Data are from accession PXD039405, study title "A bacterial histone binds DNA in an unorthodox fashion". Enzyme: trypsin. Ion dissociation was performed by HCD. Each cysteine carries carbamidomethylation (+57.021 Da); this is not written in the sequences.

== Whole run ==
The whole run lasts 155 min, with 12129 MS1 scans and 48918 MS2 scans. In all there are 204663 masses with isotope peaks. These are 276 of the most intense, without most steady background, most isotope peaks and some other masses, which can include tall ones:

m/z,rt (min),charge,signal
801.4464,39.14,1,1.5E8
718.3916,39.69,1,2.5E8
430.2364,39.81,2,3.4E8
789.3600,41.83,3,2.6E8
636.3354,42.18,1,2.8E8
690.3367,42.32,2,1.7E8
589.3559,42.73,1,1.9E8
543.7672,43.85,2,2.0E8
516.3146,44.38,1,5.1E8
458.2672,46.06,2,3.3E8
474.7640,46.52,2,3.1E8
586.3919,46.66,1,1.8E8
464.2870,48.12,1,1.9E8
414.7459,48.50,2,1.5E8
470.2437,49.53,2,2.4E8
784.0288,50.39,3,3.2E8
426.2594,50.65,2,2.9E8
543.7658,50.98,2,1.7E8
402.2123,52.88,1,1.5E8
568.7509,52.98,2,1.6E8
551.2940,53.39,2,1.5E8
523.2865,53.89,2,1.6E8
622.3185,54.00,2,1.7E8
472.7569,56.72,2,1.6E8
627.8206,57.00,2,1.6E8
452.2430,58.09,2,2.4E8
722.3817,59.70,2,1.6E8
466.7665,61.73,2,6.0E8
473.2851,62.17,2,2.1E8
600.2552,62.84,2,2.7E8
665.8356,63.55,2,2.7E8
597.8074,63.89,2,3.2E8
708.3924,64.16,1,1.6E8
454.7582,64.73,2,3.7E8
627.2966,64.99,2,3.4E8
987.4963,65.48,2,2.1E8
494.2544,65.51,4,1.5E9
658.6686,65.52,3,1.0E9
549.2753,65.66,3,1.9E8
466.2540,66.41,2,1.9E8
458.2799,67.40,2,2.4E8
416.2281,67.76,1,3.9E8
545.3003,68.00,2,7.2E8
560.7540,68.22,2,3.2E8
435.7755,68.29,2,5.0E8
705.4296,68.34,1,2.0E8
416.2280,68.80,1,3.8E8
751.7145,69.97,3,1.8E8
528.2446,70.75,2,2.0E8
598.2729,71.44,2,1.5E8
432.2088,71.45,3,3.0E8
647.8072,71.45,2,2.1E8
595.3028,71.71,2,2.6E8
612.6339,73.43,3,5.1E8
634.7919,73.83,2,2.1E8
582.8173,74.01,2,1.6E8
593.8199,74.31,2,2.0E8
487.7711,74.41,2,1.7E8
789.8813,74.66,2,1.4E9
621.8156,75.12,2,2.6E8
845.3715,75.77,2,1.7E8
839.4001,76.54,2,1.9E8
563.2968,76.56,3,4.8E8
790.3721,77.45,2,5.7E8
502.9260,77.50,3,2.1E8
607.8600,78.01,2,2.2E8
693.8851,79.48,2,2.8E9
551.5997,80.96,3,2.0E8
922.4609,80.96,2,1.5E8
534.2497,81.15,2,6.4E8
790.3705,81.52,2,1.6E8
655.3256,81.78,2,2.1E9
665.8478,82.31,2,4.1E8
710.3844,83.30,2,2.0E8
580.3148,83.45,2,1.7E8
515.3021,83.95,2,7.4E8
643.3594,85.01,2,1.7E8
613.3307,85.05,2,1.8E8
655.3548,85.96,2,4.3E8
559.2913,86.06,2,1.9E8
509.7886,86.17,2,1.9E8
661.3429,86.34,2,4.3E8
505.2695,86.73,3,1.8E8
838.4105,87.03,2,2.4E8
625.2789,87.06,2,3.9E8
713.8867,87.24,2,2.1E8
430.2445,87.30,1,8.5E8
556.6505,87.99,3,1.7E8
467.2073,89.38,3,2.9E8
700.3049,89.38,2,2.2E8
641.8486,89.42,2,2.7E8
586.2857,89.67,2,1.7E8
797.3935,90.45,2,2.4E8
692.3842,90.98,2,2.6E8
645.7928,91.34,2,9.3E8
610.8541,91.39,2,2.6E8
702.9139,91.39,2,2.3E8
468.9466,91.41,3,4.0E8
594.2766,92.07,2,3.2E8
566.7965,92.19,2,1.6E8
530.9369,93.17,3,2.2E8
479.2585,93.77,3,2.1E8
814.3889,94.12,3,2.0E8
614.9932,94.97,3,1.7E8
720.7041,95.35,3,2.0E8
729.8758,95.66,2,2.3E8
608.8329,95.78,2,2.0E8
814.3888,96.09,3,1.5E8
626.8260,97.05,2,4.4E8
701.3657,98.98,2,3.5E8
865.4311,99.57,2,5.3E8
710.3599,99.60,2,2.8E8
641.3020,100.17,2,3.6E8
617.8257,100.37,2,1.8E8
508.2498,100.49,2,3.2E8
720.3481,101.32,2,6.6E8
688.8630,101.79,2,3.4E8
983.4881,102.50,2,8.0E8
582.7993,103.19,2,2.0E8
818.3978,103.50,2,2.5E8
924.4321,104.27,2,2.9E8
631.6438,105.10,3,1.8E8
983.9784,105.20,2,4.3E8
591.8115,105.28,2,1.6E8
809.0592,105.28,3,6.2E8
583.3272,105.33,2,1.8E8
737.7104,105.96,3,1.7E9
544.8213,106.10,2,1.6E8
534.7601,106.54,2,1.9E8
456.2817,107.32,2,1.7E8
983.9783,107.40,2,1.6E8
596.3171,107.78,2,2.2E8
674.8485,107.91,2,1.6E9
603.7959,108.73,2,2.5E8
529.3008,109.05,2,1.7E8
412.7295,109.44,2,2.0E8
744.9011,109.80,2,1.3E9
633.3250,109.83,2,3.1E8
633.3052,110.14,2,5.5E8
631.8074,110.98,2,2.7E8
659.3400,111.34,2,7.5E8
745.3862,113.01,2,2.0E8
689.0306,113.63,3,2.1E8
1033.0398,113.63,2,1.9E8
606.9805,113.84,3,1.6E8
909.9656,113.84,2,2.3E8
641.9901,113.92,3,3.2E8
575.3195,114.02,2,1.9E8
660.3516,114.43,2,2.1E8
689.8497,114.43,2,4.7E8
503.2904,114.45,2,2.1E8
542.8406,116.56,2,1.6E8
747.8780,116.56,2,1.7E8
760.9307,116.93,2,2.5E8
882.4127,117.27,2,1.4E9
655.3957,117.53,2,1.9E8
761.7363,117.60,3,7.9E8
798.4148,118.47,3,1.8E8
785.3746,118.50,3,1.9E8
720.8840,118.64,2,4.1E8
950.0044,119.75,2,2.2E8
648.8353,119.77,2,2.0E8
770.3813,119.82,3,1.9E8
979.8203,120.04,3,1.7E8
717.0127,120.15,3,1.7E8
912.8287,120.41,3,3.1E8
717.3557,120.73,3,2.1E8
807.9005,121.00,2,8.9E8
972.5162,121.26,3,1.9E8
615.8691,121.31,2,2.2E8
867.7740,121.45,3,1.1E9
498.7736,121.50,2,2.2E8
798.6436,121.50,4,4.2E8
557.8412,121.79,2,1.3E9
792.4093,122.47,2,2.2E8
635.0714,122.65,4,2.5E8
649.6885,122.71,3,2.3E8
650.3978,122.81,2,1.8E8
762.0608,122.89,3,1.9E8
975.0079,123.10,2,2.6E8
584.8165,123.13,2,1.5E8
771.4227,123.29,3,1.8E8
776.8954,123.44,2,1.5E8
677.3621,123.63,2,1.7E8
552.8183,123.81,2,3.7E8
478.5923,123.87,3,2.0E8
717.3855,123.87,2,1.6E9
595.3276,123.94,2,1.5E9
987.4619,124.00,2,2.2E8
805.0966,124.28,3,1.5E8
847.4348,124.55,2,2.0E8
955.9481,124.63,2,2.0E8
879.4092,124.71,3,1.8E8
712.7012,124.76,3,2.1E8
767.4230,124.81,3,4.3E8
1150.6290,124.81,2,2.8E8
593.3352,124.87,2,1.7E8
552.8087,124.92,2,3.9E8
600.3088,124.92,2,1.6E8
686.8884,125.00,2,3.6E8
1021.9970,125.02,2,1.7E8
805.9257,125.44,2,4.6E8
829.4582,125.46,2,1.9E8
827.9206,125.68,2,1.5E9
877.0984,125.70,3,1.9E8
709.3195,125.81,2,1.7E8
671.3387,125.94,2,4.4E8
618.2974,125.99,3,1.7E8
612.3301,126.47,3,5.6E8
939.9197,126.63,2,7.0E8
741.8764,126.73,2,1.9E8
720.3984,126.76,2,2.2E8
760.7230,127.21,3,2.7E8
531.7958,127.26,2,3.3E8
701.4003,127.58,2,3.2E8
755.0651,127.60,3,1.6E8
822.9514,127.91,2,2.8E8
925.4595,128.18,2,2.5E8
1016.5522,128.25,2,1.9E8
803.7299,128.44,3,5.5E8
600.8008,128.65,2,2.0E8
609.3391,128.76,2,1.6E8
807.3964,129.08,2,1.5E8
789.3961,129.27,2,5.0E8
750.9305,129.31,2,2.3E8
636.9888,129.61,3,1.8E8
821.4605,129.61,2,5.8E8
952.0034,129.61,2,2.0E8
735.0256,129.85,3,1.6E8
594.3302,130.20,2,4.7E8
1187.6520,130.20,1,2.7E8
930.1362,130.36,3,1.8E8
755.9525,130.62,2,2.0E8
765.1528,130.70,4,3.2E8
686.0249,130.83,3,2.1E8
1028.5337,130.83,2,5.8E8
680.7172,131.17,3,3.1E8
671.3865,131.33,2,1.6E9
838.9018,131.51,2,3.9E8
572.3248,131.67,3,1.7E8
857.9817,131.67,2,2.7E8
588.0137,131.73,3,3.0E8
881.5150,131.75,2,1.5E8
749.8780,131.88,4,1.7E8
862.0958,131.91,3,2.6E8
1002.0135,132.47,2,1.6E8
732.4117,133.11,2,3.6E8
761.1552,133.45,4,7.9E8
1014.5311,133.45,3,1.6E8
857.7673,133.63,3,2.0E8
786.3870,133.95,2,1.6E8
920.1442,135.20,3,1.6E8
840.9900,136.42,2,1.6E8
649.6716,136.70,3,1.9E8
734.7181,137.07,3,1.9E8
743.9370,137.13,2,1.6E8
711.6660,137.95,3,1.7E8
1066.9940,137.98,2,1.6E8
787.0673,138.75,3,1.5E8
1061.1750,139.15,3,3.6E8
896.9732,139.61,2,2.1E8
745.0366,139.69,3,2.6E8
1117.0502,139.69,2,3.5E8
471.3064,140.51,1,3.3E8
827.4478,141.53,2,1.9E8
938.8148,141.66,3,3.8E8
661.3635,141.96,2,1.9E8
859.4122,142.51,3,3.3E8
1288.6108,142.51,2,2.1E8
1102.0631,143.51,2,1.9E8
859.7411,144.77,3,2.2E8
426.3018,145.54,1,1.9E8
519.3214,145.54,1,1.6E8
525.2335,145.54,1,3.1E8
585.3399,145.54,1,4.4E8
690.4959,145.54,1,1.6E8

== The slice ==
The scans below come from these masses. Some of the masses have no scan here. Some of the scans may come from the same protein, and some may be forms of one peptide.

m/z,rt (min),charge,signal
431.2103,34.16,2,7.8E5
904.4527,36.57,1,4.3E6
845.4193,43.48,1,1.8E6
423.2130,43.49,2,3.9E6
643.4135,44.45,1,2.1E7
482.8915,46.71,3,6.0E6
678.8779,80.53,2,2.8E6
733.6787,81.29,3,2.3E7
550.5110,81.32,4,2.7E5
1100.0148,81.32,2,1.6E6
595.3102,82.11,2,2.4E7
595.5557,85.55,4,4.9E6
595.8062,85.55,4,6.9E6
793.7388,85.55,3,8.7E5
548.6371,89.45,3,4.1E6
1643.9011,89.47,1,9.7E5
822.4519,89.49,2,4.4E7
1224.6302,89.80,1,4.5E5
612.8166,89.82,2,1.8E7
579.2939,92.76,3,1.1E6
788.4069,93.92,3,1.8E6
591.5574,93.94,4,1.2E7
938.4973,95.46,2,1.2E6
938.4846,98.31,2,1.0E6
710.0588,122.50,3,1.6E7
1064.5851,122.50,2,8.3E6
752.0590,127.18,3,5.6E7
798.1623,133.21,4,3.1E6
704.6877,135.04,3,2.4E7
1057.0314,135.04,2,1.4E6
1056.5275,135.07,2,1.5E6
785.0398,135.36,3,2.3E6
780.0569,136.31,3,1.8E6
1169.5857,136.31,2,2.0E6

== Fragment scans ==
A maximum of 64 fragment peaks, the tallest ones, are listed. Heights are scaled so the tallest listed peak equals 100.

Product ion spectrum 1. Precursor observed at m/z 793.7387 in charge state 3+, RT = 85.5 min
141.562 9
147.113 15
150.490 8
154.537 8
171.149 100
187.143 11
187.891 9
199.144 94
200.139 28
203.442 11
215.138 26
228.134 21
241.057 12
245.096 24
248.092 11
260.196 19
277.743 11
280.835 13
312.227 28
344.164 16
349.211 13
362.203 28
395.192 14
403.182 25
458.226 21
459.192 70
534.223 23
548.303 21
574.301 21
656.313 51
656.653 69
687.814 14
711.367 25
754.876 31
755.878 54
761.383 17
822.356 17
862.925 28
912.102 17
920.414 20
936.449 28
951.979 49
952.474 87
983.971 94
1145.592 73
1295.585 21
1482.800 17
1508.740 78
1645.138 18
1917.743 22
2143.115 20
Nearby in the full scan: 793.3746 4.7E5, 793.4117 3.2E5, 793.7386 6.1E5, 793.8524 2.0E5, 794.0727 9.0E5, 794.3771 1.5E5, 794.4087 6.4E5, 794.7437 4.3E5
Top hit: VVITPM(ox)VDPEHPLSHYSVSQK (90%)
Fragment ions: 171.149 (a2); 199.144 (b2); 983.971 (y17²⁺); 1508.740 (y13); 1145.592 (y10); 459.192 (internal PM(ox)VD); 754.876 (y13²⁺); 312.227 (b3); 362.203 (y3); 711.367 (y6); 574.301 (internal PEHPL); 548.303 (y5); 344.164 (internal PM(ox)V); 147.113 (y1)

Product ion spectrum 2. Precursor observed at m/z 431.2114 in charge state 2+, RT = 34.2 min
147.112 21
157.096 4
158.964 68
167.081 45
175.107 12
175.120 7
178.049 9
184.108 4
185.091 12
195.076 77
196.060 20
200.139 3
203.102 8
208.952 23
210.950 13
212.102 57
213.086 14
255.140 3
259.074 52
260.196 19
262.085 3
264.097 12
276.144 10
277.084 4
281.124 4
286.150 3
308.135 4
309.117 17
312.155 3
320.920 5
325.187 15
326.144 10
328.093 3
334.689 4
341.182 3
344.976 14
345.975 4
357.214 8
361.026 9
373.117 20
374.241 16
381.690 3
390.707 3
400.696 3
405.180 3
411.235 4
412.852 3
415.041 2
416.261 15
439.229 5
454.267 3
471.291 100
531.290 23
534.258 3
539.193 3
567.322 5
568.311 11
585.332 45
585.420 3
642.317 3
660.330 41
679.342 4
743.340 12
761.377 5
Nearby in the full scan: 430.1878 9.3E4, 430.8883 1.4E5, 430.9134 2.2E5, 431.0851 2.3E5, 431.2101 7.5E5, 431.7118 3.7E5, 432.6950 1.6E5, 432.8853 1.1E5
Top hit: EM(ox)NPNIK (99%)
Fragment ions: 471.291 (y4); 259.074 (b2-H2O); 585.332 (y5); 147.112 (y1); 373.117 (b3-H2O); 260.196 (y2); 374.241 (y3); 325.187 (internal PNI); 213.086 (b2-CH4SO); 568.311 (y5-NH3); 326.144 (internal NPN); 357.214 (y3-NH3); 439.229 (internal NPNI); 277.084 (b2); 454.267 (y4-NH3)

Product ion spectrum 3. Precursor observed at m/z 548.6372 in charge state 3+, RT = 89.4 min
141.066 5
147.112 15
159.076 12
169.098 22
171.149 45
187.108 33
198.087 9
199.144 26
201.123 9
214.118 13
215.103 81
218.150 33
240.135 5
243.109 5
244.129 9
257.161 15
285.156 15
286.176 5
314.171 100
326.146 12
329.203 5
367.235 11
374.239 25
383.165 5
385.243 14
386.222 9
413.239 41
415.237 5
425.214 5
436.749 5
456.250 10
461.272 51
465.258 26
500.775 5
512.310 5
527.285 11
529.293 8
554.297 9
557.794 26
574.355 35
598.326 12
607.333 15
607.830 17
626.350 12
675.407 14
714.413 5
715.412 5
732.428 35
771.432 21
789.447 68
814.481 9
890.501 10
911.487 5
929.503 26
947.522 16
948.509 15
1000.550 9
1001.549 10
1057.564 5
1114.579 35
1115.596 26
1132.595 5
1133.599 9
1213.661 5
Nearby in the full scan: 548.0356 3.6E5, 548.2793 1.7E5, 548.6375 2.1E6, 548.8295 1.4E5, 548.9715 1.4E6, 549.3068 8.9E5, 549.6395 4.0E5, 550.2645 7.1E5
Top hit: VDVVVGGAGTGGTLSGVAK (99%)
Fragment ions: 314.171 (b3); 215.103 (b2); 789.447 (y9); 461.272 (y5); 171.149 (internal VV-CO); 413.239 (b4); 1114.579 (y14-H2O); 574.355 (y6); 732.428 (y8); 218.150 (y2); 187.108 (a2); 557.794 (y14-H2O²⁺); 929.503 (y11-H2O); 199.144 (internal VV); 465.258 (y11-H2O²⁺); 374.239 (y4); 771.432 (y9-H2O); 607.830 (y15-H2O²⁺ isotope); 947.522 (y11); 147.112 (y1); 607.333 (y15-H2O²⁺); 285.156 (internal VGGA); 385.243 (a4); 675.407 (y7); 214.118 (internal VGG); 626.350 (b7); 159.076 (internal GT); 890.501 (y10); 1001.549 (y12-H2O isotope); 244.129 (internal SGV); 201.123 (y2-NH3); 1000.550 (y12-H2O); 386.222 (y9-H2O²⁺); 500.775 (y12-H2O²⁺); 243.109 (internal GGAG); 286.176 (a3); 141.066 (internal GT-H2O); 1213.661 (y15-H2O); 714.413 (y8-H2O); 1132.595 (y14); 1057.564 (y13-H2O); 329.203 (y7-H2O²⁺); 436.749 (y10-H2O²⁺); 512.310 (b5)

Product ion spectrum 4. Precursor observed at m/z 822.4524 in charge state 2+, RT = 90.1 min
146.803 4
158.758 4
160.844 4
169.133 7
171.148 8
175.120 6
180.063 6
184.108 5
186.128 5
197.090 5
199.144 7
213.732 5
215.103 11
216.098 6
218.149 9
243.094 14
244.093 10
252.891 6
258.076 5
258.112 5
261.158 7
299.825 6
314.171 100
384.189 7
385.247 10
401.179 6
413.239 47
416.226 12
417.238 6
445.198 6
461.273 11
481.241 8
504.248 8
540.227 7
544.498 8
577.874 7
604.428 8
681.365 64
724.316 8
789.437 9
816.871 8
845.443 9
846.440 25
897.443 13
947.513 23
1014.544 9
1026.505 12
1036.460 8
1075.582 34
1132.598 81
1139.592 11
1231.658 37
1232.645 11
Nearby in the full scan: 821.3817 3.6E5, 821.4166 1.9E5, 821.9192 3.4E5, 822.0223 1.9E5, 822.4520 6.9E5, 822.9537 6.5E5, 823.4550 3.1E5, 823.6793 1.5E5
Same neutral mass as scan 3, in a different charge state. Shared peaks include scan 3's b2, b3, b4, y2, y5, y9, y11 and y14.
Top hit: VDVVVGGAGTGGTLSGVAK (99%)
Fragment ions: 314.171 (b3); 1132.598 (y14); 413.239 (b4); 1231.658 (y15); 1075.582 (y13); 947.513 (y11); 461.273 (y5); 215.103 (b2); 385.247 (a4); 218.149 (y2); 789.437 (y9); 171.148 (internal VV-CO); 199.144 (internal VV); 216.098 (internal GTG); 197.090 (b2-H2O)

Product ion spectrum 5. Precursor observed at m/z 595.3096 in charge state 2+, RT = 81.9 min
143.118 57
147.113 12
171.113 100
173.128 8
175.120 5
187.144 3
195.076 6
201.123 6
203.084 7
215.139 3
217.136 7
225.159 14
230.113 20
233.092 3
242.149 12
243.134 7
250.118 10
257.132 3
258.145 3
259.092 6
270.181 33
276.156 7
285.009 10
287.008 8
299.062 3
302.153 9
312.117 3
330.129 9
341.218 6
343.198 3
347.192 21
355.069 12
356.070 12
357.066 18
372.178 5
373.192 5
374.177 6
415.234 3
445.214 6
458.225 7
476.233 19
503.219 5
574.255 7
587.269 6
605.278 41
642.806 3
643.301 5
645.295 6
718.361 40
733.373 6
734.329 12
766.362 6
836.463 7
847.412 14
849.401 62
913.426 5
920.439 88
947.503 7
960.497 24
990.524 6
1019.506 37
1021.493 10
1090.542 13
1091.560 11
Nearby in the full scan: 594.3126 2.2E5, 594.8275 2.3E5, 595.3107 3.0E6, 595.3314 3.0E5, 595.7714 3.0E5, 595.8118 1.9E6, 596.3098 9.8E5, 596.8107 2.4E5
Top hit: VAVAMIEEAEK (99%)
Fragment ions: 171.113 (b2); 920.439 (y8); 849.401 (y7); 143.118 (a2); 605.278 (y5); 718.361 (y6); 1019.506 (y9); 270.181 (b3); 347.192 (y3); 476.233 (y4); 1090.542 (y10); 147.113 (y1); 242.149 (internal AVA); 330.129 (internal EEA); 302.153 (internal VAM); 243.134 (internal IE); 276.156 (y2); 203.084 (internal AM); 458.225 (y4-H2O); 587.269 (y5-H2O); 445.214 (internal AMIE); 341.218 (b4); 259.092 (internal EE); 373.192 (internal AVAM); 372.178 (internal IEE); 503.219 (internal MIEE); 215.139 (internal IE-CO); 415.234 (internal VAMI); 312.117 (internal EEA-H2O); 258.145 (y2-H2O)

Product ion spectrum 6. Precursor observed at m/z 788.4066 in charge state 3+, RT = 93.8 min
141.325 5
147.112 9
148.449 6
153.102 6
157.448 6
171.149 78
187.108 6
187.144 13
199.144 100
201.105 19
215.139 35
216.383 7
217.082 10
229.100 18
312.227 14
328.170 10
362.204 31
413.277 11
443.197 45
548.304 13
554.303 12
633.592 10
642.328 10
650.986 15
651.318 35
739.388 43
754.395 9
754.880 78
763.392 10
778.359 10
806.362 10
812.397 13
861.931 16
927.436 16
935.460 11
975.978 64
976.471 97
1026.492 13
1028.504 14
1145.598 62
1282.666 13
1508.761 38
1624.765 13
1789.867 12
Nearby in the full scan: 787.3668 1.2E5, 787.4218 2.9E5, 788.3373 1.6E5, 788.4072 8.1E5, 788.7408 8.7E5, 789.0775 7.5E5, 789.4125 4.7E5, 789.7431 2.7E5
Against scan 1, the neutral mass is about 16.00 Da lighter. The peaks in common include scan 1's b2, b3, y1, y3, y5, y10, y13 and y13²⁺. Shifted by that mass, divided by the ion's charge: that scan's y17²⁺ to 975.978.
Top hit: VVITPMVDPEHPLSHYSVSQK (99%)
Fragment ions: 199.144 (b2); 976.471 (y17²⁺ isotope); 754.880 (y13²⁺); 171.149 (a2); 975.978 (y17²⁺); 1145.598 (y10); 443.197 (internal PMVD); 1508.761 (y13); 215.139 (internal IT); 362.204 (y3); 201.105 (internal PM-CO); 229.100 (internal PM); 927.436 (y16²⁺); 861.931 (y15²⁺); 312.227 (b3); 812.397 (y14²⁺); 1282.666 (y11); 187.144 (internal IT-CO); 548.304 (y5); 1026.492 (y18²⁺); 413.277 (b4); 935.460 (y8); 328.170 (internal PMV); 147.112 (y1); 187.108 (internal SV)

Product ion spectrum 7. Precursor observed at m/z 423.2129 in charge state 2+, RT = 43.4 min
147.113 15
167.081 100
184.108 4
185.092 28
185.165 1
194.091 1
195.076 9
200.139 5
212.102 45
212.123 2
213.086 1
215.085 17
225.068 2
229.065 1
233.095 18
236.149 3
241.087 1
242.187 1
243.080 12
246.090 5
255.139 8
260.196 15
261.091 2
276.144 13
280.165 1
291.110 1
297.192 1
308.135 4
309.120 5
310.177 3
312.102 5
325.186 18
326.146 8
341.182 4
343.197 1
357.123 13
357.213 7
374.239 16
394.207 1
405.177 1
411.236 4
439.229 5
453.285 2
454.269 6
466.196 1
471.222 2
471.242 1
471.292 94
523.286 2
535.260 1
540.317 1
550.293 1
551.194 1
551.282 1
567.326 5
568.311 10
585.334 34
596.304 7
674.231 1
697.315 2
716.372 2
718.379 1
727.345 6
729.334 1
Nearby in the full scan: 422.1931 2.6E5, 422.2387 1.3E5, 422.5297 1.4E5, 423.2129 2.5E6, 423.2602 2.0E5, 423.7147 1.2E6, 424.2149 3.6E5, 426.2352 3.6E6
Against scan 2, this peptide measures about 16.00 Da lighter. The peaks in common include that scan's y1, y2, y3, y4 and y5. Moved by the same mass: scan 2's b2 to 261.091.
Top hit: EMNPNIK (99%)
Fragment ions: 471.292 (y4); 212.102 (internal NP); 585.334 (y5); 233.095 (a2); 325.186 (internal PNI); 374.239 (y3); 260.196 (y2); 147.113 (y1); 357.123 (b3-H2O); 243.080 (b2-H2O); 568.311 (y5-NH3); 326.146 (internal NPN); 357.213 (y3-NH3); 454.269 (y4-NH3); 439.229 (internal NPNI); 246.090 (internal MN); 184.108 (internal NP-CO); 236.149 (y4²⁺); 261.091 (b2); 716.372 (y6); 453.285 (y4-H2O); 242.187 (y2-H2O)

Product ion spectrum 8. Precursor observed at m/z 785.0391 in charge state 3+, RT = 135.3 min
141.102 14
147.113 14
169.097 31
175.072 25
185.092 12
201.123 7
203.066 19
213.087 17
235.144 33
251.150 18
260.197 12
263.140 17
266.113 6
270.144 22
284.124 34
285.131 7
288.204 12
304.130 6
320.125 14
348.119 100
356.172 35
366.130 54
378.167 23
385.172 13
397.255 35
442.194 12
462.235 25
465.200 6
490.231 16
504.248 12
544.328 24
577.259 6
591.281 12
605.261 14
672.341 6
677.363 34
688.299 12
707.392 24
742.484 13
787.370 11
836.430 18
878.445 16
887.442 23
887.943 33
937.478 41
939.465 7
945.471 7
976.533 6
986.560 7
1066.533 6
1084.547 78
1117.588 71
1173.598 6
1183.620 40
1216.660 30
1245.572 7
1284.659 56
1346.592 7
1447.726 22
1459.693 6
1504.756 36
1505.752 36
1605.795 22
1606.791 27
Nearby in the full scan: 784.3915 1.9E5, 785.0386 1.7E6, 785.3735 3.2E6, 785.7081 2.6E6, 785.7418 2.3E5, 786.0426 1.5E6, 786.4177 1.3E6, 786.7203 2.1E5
Top hit: DSYVDPATGYTVFTEYFHLK (99%)
Fragment ions: 348.119 (b3-H2O); 1084.547 (y8); 1284.659 (y10); 366.130 (b3); 937.478 (y7); 1183.620 (y9); 1505.752 (y12 isotope); 1504.756 (y12); 397.255 (y3); 284.124 (internal DPA); 887.943 (y15²⁺ isotope); 235.144 (internal YV-CO); 169.097 (internal PA); 1606.791 (y13 isotope); 175.072 (a2); 707.392 (y5); 544.328 (y4); 378.167 (internal YVD); 887.442 (y15²⁺); 1605.795 (y13); 1447.726 (y11); 270.144 (internal PAT); 203.066 (b2); 251.150 (internal HL); 836.430 (y6); 213.087 (internal DP); 263.140 (internal YV); 878.445 (y15-H2O²⁺); 490.231 (internal PATGY); 147.113 (y1); 141.102 (internal PA-CO); 385.172 (internal DPAT); 185.092 (internal DP-CO); 591.281 (internal PATGYT); 260.197 (y2); 201.123 (internal TV); 1066.533 (y8-H2O); 465.200 (b4)

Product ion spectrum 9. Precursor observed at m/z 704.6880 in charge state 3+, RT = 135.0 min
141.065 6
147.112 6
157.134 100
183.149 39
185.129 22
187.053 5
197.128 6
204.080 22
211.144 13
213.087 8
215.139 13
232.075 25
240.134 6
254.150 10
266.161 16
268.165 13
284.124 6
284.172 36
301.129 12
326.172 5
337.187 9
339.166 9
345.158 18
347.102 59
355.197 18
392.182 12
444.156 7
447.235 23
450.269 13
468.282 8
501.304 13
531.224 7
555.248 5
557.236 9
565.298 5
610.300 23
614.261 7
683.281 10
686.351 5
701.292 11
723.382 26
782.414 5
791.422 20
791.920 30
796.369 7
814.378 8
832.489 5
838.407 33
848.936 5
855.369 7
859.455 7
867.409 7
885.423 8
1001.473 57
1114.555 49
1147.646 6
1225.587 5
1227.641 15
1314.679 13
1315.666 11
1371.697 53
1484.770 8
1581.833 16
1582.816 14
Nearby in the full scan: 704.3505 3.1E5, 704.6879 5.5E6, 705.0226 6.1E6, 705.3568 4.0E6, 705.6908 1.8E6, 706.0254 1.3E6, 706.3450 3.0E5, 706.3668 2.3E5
Top hit: AICADPIGSILYDLYYHK (99%)
Fragment ions: 157.134 (a2); 347.102 (internal CAD); 1001.473 (y7); 1371.697 (y11); 1114.555 (y8); 183.149 (internal PI-CO); 284.172 (y2); 838.407 (y6); 791.920 (y13²⁺ isotope); 723.382 (y5); 232.075 (internal CA); 610.300 (y4); 447.235 (y3); 204.080 (internal CA-CO); 185.129 (b2); 791.422 (y13²⁺); 345.158 (b3); 355.197 (internal PIGS); 266.161 (y2-H2O); 1581.833 (y13); 1227.641 (y9); 268.165 (internal PIG); 211.144 (internal PI); 1314.679 (y10); 392.182 (internal LYD); 301.129 (internal YH); 213.087 (internal DP); 1484.770 (y12); 468.282 (internal PIGSI); 885.423 (b9); 867.409 (b9-H2O); 531.224 (b5); 444.156 (internal CADP); 284.124 (internal ADP); 147.112 (y1); 555.248 (internal YDLY); 326.172 (internal DPI); 848.936 (y14²⁺); 686.351 (y11²⁺); 782.414 (y13-H2O²⁺)

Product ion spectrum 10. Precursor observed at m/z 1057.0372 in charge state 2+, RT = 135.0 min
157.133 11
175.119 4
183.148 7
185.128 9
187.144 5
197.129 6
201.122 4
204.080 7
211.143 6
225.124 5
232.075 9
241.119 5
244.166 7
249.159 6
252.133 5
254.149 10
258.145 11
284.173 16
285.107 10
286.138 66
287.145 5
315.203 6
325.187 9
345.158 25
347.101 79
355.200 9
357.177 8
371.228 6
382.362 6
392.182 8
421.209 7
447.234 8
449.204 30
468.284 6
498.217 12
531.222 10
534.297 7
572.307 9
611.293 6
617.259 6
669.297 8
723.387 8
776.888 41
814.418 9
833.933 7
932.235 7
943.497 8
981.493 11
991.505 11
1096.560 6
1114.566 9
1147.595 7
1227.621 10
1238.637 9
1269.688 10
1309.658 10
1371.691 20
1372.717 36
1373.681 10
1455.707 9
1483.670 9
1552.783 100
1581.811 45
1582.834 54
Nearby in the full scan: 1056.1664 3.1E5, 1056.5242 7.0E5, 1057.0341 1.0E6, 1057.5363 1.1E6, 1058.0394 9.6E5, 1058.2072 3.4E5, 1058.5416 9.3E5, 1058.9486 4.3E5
Top hit: AICADPIGSILYDLYYHK isolated at M+1 (90%)
Fragment ions: 1581.811 (y13); 345.158 (b3); 1371.691 (y11); 284.173 (y2); 157.133 (a2); 1227.621 (y9); 531.222 (b5); 185.128 (b2); 1114.566 (y8); 723.387 (y5); 447.234 (y3); 1096.560 (y8-H2O)

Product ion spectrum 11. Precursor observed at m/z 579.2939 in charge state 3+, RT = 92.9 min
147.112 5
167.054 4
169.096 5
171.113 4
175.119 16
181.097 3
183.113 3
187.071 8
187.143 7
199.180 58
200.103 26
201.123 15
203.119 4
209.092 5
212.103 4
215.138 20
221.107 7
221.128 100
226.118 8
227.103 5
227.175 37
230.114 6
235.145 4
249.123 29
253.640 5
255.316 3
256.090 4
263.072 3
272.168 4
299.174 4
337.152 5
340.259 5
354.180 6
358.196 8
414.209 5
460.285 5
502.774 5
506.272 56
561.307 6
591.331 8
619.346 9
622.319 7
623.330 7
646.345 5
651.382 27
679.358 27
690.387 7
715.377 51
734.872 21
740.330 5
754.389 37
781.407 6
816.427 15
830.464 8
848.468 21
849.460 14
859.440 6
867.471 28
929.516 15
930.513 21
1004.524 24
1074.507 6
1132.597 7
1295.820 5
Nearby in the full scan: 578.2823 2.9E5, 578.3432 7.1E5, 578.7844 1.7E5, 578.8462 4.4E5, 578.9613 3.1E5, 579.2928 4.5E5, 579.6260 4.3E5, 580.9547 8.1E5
Top hit: TFEPQQHLYMTLAR isolated at M+1 (99%)
Fragment ions: 221.128 (a2); 754.389 (y6); 249.123 (b2); 867.471 (y7); 679.358 (y11²⁺); 1004.524 (y8); 734.872 (y12-H2O²⁺); 175.119 (y1); 849.460 (y7-H2O); 591.331 (y5); 1132.597 (y9); 622.319 (y10-NH3²⁺); 502.774 (y8²⁺); 460.285 (y4)

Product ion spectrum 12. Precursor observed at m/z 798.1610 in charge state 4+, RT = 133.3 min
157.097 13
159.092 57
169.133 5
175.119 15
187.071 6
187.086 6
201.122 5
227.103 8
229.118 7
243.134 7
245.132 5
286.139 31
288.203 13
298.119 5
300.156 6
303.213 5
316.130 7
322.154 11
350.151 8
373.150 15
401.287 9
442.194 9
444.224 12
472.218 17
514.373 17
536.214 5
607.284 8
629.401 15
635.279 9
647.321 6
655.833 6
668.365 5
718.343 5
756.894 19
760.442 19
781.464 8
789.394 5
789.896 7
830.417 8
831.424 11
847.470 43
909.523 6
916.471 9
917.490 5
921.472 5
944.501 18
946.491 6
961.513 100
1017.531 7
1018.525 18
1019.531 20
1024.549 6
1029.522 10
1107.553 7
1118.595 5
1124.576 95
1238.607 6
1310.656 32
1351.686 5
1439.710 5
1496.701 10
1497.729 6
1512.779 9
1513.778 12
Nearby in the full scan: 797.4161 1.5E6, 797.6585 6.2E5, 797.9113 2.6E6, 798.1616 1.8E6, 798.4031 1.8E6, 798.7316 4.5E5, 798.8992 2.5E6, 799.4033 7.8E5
Top hit: YPQTDILIWPETAFPDYLDQHLLDRK isolated at M+2 (90%)
Fragment ions: 159.092 (imm. W); 756.894 (y12²⁺); 944.501 (b8); 472.218 (b4-H2O); 1513.778 (y12 isotope); 831.424 (b7); 1029.522 (y17²⁺); 916.471 (y15²⁺); 1512.779 (y12); 442.194 (internal PQTD); 830.417 (y13²⁺); 781.464 (y6); 1024.549 (y8); 909.523 (y7); 718.343 (b6); 668.365 (internal PQTDIL); 1439.710 (b12-H2O); 303.213 (y2)

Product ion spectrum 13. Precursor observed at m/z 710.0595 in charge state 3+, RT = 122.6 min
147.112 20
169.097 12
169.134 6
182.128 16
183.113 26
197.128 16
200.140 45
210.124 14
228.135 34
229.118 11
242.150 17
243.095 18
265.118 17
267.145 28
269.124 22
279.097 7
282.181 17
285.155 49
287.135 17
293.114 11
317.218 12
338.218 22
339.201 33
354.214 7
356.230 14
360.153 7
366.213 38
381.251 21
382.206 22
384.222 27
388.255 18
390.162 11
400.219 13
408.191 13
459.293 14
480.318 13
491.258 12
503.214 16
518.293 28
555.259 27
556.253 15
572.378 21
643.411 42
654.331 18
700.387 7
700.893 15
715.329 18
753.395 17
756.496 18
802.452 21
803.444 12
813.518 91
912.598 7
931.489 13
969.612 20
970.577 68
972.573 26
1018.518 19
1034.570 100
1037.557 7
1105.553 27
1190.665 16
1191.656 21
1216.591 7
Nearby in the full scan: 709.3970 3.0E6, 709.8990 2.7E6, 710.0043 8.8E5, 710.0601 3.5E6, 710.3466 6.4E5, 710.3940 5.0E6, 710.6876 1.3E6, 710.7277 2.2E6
Top hit: AGGTIVEATSGNTGVGLALAAAVK (99%)
Fragment ions: 813.518 (y9); 643.411 (y7); 269.124 (b4-H2O); 382.206 (b5-H2O); 572.378 (y6); 147.112 (y1); 969.612 (y11); 388.255 (y4); 756.496 (y8); 242.150 (internal GLA); 287.135 (b4); 459.293 (y5); 400.219 (b5); 317.218 (y3); 360.153 (internal TSGN); 912.598 (y10); 1216.591 (b14)
Looks chimeric with: QVGVPALVVFM(ox)NK [z=2] - 228.135 (b2); 285.155 (b3); 384.222 (b4); 408.191 (y3); 555.259 (y4); 654.331 (y5); 753.395 (y6); 1034.570 (y9); 1190.665 (y11)

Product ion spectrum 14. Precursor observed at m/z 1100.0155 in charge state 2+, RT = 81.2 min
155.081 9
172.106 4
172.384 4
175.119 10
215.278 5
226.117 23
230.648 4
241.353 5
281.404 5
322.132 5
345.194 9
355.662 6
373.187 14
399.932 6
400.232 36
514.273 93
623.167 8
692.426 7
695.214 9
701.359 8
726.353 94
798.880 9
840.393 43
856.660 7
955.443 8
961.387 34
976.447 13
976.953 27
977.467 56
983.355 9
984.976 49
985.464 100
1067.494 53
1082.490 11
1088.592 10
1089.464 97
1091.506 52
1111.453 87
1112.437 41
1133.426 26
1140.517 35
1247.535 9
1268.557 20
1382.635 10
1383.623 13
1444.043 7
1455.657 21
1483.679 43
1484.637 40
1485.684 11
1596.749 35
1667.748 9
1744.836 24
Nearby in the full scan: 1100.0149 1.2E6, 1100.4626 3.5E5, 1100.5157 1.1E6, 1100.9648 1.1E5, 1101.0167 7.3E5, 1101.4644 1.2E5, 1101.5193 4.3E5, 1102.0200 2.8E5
Top hit: ETPGAFLTNQYHNPDNPQR (99%)
Fragment ions: 726.353 (y6); 514.273 (y4); 977.467 (y8); 1091.506 (precursor-NH3²⁺); 984.976 (y17²⁺); 840.393 (y7); 1483.679 (y12); 400.232 (y3); 1140.517 (y9); 1596.749 (y13); 976.953 (y17-NH3²⁺ isotope); 226.117 (internal PQ); 1455.657 (b13-H2O); 1268.557 (y10); 373.187 (internal PGAF); 976.447 (y17-NH3²⁺); 175.119 (y1); 1382.635 (y11); 798.880 (y13²⁺); 1667.748 (b15-H2O); 155.081 (internal PG)

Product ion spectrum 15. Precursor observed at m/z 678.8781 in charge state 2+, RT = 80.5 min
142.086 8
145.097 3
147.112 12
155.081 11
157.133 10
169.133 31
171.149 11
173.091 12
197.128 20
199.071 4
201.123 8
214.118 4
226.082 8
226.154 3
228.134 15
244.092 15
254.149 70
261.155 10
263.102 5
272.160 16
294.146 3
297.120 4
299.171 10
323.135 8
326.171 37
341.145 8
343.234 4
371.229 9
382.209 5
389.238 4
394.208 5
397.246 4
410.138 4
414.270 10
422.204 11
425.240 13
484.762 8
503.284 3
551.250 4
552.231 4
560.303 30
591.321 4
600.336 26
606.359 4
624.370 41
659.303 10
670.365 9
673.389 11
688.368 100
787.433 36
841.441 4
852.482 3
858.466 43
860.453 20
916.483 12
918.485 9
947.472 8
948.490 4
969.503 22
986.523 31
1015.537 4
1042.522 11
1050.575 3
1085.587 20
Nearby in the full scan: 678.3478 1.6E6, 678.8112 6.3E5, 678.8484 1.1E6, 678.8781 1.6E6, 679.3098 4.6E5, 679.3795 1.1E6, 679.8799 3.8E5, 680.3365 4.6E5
Top hit: ATVVQANIGNLEK (99%)
Fragment ions: 254.149 (b3-H2O); 858.466 (y8); 787.433 (y7); 986.523 (y9); 560.303 (y5); 969.503 (y9-NH3); 1085.587 (y10); 272.160 (b3); 173.091 (b2); 147.112 (y1); 155.081 (b2-H2O); 673.389 (y6); 299.171 (internal VQA); 670.365 (precursor-NH3²⁺); 371.229 (b4); 484.762 (y9-H2O²⁺); 343.234 (a4); 389.238 (y3); 841.441 (y8-NH3); 145.097 (a2); 503.284 (y4)

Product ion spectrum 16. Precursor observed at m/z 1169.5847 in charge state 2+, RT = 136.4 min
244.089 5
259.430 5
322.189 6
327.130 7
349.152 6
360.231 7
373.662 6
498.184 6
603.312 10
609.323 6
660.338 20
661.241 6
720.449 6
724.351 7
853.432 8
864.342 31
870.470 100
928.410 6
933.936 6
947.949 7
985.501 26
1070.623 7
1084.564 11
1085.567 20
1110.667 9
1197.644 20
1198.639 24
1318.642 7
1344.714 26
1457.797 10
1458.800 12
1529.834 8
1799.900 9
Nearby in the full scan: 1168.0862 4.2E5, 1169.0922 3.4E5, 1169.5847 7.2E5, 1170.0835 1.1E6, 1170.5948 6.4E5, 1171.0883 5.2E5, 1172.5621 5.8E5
Top hit: QDTSTYNALFLVDPLGNNLDK (90%)
Fragment ions: 870.470 (y8); 864.342 (b8-NH3); 985.501 (y9); 1344.714 (y12); 1198.639 (y11 isotope); 660.338 (y6); 1197.644 (y11); 1458.800 (y13 isotope); 1084.564 (y10); 603.312 (y5); 1457.797 (y13); 853.432 (y8-NH3); 360.231 (internal FLV); 327.130 (b3-H2O); 349.152 (internal YNA); 244.089 (b2)

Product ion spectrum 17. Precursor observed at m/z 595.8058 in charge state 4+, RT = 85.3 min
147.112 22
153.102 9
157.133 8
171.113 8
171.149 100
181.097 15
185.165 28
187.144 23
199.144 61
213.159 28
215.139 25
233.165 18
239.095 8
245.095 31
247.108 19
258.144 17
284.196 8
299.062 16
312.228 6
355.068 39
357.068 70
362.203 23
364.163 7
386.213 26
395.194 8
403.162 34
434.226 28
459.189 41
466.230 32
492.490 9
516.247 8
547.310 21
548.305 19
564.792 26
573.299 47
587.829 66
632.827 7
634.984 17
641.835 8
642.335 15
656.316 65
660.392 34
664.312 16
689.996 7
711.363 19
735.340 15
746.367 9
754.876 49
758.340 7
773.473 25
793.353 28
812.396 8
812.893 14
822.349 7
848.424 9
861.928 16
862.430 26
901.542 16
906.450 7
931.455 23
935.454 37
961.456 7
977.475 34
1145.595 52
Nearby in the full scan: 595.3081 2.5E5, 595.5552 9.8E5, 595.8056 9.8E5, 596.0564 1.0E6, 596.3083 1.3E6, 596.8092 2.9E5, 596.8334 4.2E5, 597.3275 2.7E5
Top hit: VVITPM(ox)VDPEHPLSHYSVSQK isolated at M+1 (99%)
Fragment ions: 171.149 (a2); 656.316 (y17³⁺); 199.144 (b2); 1145.595 (y10); 754.876 (y13²⁺); 573.299 (y10²⁺); 459.189 (internal PM(ox)VD); 935.454 (y8); 862.430 (y15²⁺ isotope); 564.792 (y10-NH3²⁺); 362.203 (y3); 147.112 (y1); 711.363 (y6); 548.305 (y5); 258.144 (y2-NH3); 861.928 (y15²⁺); 642.335 (y11²⁺ isotope); 812.893 (y14²⁺ isotope); 746.367 (y13-NH3²⁺); 848.424 (y7); 641.835 (y11²⁺); 812.396 (y14²⁺); 632.827 (y11-H2O²⁺); 689.996 (y18³⁺); 364.163 (internal PEH); 312.228 (b3)

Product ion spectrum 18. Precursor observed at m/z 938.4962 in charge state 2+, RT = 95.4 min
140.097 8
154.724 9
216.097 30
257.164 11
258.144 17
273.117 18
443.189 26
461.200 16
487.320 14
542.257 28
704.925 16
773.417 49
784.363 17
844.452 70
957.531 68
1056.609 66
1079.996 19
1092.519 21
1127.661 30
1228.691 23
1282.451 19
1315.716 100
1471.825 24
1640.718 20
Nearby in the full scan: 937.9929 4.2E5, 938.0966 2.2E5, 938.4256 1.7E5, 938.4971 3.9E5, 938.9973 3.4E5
Top hit: STNTGVSTAVLANGDVLQK isolated at M+1 (99%)
Fragment ions: 1315.716 (y13); 844.452 (y8); 957.531 (y9); 1056.609 (y10); 773.417 (y7); 216.097 (internal TN); 1127.661 (y11); 542.257 (b6-H2O); 443.189 (b5-H2O); 1471.825 (y15); 1228.691 (y12); 273.117 (internal NTG); 258.144 (y2-NH3); 461.200 (b5); 487.320 (y4)

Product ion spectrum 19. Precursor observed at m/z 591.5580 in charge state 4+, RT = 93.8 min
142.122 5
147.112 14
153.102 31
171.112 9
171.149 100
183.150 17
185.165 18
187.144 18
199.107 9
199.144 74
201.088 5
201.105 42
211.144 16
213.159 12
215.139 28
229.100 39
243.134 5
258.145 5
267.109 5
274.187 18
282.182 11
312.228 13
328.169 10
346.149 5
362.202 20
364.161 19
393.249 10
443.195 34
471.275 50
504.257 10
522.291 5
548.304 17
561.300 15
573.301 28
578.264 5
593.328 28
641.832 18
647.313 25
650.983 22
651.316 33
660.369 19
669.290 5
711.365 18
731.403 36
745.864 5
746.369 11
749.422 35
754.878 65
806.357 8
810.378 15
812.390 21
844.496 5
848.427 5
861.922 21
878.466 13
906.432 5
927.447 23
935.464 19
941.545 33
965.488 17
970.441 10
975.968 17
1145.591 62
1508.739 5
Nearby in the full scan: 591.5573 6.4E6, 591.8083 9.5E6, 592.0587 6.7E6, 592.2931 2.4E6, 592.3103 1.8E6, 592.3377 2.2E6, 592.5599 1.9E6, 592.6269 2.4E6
Same neutral mass as scan 6, at another charge and at about the same time. Shared peaks include scan 6's y8, y10, y13, y13²⁺, y14²⁺, y15²⁺, y16²⁺ and y17²⁺.
Top hit: VVITPMVDPEHPLSHYSVSQK (99%)
Fragment ions: 171.149 (a2); 199.144 (b2); 754.878 (y13²⁺); 1145.591 (y10); 201.105 (internal PM-CO); 229.100 (internal PM); 443.195 (internal PMVD); 651.316 (y17³⁺ isotope); 215.139 (internal IT); 573.301 (y10²⁺); 927.447 (y16²⁺); 650.983 (y17³⁺); 861.922 (y15²⁺); 812.390 (y14²⁺); 362.202 (y3); 364.161 (internal PEH); 935.464 (y8); 187.144 (internal IT-CO); 641.832 (y11²⁺); 711.365 (y6); 185.165 (internal VI-CO); 975.968 (y17²⁺); 183.150 (internal PL-CO); 548.304 (y5); 211.144 (internal PL); 147.112 (y1); 312.228 (b3); 213.159 (internal VI); 746.369 (y13-NH3²⁺); 328.169 (internal PMV); 199.107 (internal TP); 171.112 (internal TP-CO); 258.145 (y2-NH3); 848.427 (y7); 1508.739 (y13); 669.290 (internal PMVDPE); 745.864 (y13-H2O²⁺); 267.109 (internal EH); 346.149 (internal PEH-H2O)
Looks chimeric with: KQDFQYSEGVAEFVK [z=3] - 393.249 (y3); 522.291 (y4); 593.328 (y5); 647.313 (b5); 749.422 (y7); 810.378 (b6); 878.466 (y8); 965.488 (y9)

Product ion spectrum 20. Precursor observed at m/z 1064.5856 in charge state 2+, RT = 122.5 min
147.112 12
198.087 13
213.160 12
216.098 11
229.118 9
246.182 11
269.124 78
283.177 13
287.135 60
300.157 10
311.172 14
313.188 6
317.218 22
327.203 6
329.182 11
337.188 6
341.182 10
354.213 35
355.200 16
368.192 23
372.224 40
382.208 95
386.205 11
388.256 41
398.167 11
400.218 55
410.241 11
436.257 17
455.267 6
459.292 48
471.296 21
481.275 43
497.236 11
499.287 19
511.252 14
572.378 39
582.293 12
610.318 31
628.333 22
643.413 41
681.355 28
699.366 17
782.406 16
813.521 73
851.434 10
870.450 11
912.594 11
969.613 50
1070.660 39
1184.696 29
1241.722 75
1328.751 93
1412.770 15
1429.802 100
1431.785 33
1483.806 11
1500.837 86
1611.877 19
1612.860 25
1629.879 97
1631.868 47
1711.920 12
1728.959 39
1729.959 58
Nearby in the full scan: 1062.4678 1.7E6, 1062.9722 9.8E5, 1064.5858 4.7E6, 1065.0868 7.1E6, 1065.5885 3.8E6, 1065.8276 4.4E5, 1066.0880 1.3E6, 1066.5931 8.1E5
The same neutral mass as scan 13, at another charge and at about the same time. The peaks in common include that scan's y3, y4, y5, y6, y7, y9, y10 and y11.
Top hit: AGGTIVEATSGNTGVGLALAAAVK (99%)
Fragment ions: 1429.802 (y16); 1629.879 (y18); 382.208 (b5-H2O); 1328.751 (y15); 1500.837 (y17); 269.124 (b4-H2O); 1241.722 (y14); 813.521 (y9); 287.135 (b4); 1729.959 (y19 isotope); 400.218 (b5); 969.613 (y11); 459.292 (y5); 481.275 (b6-H2O); 643.413 (y7); 388.256 (y4); 372.224 (a5); 1070.660 (y12); 1728.959 (y19); 572.378 (y6); 610.318 (b7-H2O); 1184.696 (y13); 681.355 (b8-H2O); 1612.860 (y18-NH3); 628.333 (b7); 317.218 (y3); 471.296 (a6); 499.287 (b6); 1611.877 (y18-H2O); 699.366 (b8); 782.406 (b9-H2O); 1412.770 (y16-NH3); 198.087 (internal NT-H2O); 213.160 (internal IV); 147.112 (y1); 1711.920 (y19-NH3); 246.182 (y2); 216.098 (internal NT); 1483.806 (y17-NH3); 912.594 (y10); 329.182 (internal GGTI); 300.157 (internal VEA); 229.118 (internal VE); 327.203 (internal GVGL); 313.188 (internal AAAV)

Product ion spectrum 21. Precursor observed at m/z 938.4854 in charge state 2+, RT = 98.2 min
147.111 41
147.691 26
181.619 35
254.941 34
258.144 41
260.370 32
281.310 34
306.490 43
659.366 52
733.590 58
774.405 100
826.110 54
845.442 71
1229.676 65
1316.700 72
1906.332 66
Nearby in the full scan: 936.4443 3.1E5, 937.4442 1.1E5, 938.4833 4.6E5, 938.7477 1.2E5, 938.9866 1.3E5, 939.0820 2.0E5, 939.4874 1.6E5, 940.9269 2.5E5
Top hit: STNTGVSTAVLAN(deam)GDVLQK (90%)
Fragment ions: 774.405 (y7); 1316.700 (y13); 845.442 (y8); 1229.676 (y12); 659.366 (y6); 258.144 (y2-NH3); 147.111 (y1)

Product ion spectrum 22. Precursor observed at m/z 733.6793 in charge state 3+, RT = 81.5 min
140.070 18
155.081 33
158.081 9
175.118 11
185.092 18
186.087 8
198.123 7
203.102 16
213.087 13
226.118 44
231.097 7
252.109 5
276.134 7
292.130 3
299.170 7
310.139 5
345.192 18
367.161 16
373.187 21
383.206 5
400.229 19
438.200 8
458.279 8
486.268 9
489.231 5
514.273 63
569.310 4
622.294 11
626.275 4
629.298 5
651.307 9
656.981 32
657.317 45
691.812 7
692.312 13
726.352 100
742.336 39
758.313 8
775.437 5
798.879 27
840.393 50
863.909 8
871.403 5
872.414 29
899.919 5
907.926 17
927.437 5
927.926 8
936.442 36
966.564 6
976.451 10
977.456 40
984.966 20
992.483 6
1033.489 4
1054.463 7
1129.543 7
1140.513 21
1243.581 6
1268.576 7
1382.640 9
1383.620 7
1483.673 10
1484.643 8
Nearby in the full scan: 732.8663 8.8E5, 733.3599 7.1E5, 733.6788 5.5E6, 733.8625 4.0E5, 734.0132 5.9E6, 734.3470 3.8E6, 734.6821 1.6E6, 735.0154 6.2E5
The same neutral mass as scan 14, in a different charge state and at about the same time. Recurring here: that scan's y6, y7, y8, y9, y10, y12, y13²⁺ and y17²⁺.
Top hit: ETPGAFLTNQYHNPDNPQR (99%)
Fragment ions: 726.352 (y6); 514.273 (y4); 840.393 (y7); 657.317 (y17³⁺ isotope); 226.118 (internal PQ); 977.456 (y8); 742.336 (y12²⁺); 936.442 (y16²⁺); 155.081 (internal PG); 656.981 (y17³⁺); 872.414 (y14²⁺); 798.879 (y13²⁺); 1140.513 (y9); 373.187 (internal PGAF); 984.966 (y17²⁺); 400.229 (y3); 907.926 (y15²⁺); 367.161 (b4-H2O); 203.102 (a2); 213.087 (b2-H2O); 175.118 (y1); 976.451 (y17-NH3²⁺); 1483.673 (y12); 486.268 (internal PGAFL); 927.926 (y16-NH3²⁺); 863.909 (y14-NH3²⁺); 438.200 (b5-H2O); 691.812 (y11²⁺); 1268.576 (y10); 198.123 (internal PQ-CO); 276.134 (internal GAF); 231.097 (b2); 629.298 (y5); 310.139 (b3-H2O); 489.231 (y8²⁺); 383.206 (y3-NH3); 252.109 (internal HN); 927.437 (y16-H2O²⁺); 626.275 (y10-NH3²⁺); 292.130 (internal QY)

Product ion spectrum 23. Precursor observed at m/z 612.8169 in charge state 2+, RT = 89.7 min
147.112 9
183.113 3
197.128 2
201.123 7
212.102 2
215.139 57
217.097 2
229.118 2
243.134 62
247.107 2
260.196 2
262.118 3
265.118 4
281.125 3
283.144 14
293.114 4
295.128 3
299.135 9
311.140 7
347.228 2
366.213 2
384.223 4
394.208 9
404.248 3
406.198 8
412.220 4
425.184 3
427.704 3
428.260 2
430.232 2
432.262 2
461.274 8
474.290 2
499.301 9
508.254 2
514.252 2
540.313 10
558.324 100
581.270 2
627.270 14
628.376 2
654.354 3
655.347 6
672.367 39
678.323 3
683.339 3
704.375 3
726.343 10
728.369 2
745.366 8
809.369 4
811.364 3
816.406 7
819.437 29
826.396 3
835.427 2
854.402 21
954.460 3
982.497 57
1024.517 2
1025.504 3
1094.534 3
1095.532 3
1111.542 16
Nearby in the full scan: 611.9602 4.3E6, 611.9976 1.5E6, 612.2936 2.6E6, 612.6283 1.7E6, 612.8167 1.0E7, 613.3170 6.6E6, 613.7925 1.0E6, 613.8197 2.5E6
Top hit: IEYFNPGGSIK (99%)
Fragment ions: 558.324 (y6); 243.134 (b2); 982.497 (y9); 215.139 (a2); 672.367 (y7); 819.437 (y8); 1111.542 (y10); 283.144 (internal YF-CO); 540.313 (y6-H2O); 299.135 (internal PGGS); 147.112 (y1); 406.198 (b3); 461.274 (y5); 201.123 (internal SI); 311.140 (internal YF); 655.347 (y7-NH3); 412.220 (internal PGGSI); 293.114 (internal EY); 265.118 (internal EY-CO); 425.184 (internal YFN); 654.354 (y7-H2O); 404.248 (y4); 183.113 (internal SI-H2O); 262.118 (internal FN); 212.102 (internal NP); 347.228 (y3); 260.196 (y2)
Looks chimeric with: RPDEEVQVAMDAAVM(ox)R [z=3] - 627.270 (b5); 678.323 (y6); 726.343 (b6); 809.369 (y7); 854.402 (b7)

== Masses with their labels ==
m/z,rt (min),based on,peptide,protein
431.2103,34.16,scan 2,EM(ox)NPNIK,Cystathionine beta-synthase (Q6MGX3)
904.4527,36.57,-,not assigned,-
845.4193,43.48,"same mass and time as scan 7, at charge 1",EMNPNIK,Cystathionine beta-synthase (Q6MGX3)
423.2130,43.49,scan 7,EMNPNIK,Cystathionine beta-synthase (Q6MGX3)
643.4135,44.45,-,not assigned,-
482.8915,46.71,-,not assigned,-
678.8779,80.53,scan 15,ATVVQANIGNLEK,lnt
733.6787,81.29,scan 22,ETPGAFLTNQYHNPDNPQR,Cystathionine beta-synthase (Q6MGX3)
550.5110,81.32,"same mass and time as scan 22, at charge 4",ETPGAFLTNQYHNPDNPQR,Cystathionine beta-synthase (Q6MGX3)
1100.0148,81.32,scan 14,ETPGAFLTNQYHNPDNPQR,Cystathionine beta-synthase (Q6MGX3)
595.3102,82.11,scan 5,VAVAMIEEAEK,Cystathionine beta-synthase (Q6MGX3)
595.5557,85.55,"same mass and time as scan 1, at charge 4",VVITPM(ox)VDPEHPLSHYSVSQK,Cystathionine beta-synthase (Q6MGX3)
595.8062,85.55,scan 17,VVITPM(ox)VDPEHPLSHYSVSQK isolated at M+1,Cystathionine beta-synthase (Q6MGX3)
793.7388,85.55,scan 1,VVITPM(ox)VDPEHPLSHYSVSQK,Cystathionine beta-synthase (Q6MGX3)
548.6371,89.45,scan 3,VDVVVGGAGTGGTLSGVAK,Cystathionine beta-synthase (Q6MGX3)
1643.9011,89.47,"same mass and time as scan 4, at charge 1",VDVVVGGAGTGGTLSGVAK,Cystathionine beta-synthase (Q6MGX3)
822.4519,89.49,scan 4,VDVVVGGAGTGGTLSGVAK,Cystathionine beta-synthase (Q6MGX3)
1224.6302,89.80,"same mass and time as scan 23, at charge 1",IEYFNPGGSIK,Cystathionine beta-synthase (Q6MGX3)
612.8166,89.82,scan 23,IEYFNPGGSIK,Cystathionine beta-synthase (Q6MGX3)
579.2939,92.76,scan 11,TFEPQQHLYMTLAR isolated at M+1,lnt
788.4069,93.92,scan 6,VVITPMVDPEHPLSHYSVSQK,Cystathionine beta-synthase (Q6MGX3)
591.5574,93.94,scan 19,VVITPMVDPEHPLSHYSVSQK,Cystathionine beta-synthase (Q6MGX3)
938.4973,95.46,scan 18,STNTGVSTAVLANGDVLQK isolated at M+1,lnt
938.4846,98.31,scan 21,STNTGVSTAVLAN(deam)GDVLQK,lnt
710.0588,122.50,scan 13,AGGTIVEATSGNTGVGLALAAAVK,Cystathionine beta-synthase (Q6MGX3)
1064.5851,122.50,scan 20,AGGTIVEATSGNTGVGLALAAAVK,Cystathionine beta-synthase (Q6MGX3)
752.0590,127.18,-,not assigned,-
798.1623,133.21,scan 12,YPQTDILIWPETAFPDYLDQHLLDRK isolated at M+2,lnt
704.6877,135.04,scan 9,AICADPIGSILYDLYYHK,Cystathionine beta-synthase (Q6MGX3)
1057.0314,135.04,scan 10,AICADPIGSILYDLYYHK isolated at M+1,Cystathionine beta-synthase (Q6MGX3)
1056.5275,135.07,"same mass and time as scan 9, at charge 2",AICADPIGSILYDLYYHK,Cystathionine beta-synthase (Q6MGX3)
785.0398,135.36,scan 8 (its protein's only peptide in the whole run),DSYVDPATGYTVFTEYFHLK,Uncharacterized protein (A0A1Z3NA94) (rests on one peptide)
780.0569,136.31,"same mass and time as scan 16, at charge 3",QDTSTYNALFLVDPLGNNLDK,lnt
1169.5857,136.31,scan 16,QDTSTYNALFLVDPLGNNLDK,lnt

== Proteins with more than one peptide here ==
- Scans 1, 2, 3, 4, 5, 6, 7, 9, 10, 13, 14, 17, 19, 20, 22 and 23: 8 peptides of Cystathionine beta-synthase (Bd3796, Q6MGX3). These scans cover residues 35-45, 48-58, 64-87, 114-134, 138-156, 173-191 and 195-219 of its 348 residues.
- Scans 11, 12, 15, 16, 18 and 21: 5 peptides of Apolipoprotein N-acyltransferase (lnt, P61032). These scans cover residues 244-256, 284-309, 340-360, 450-463 and 474-492 of its 547 residues.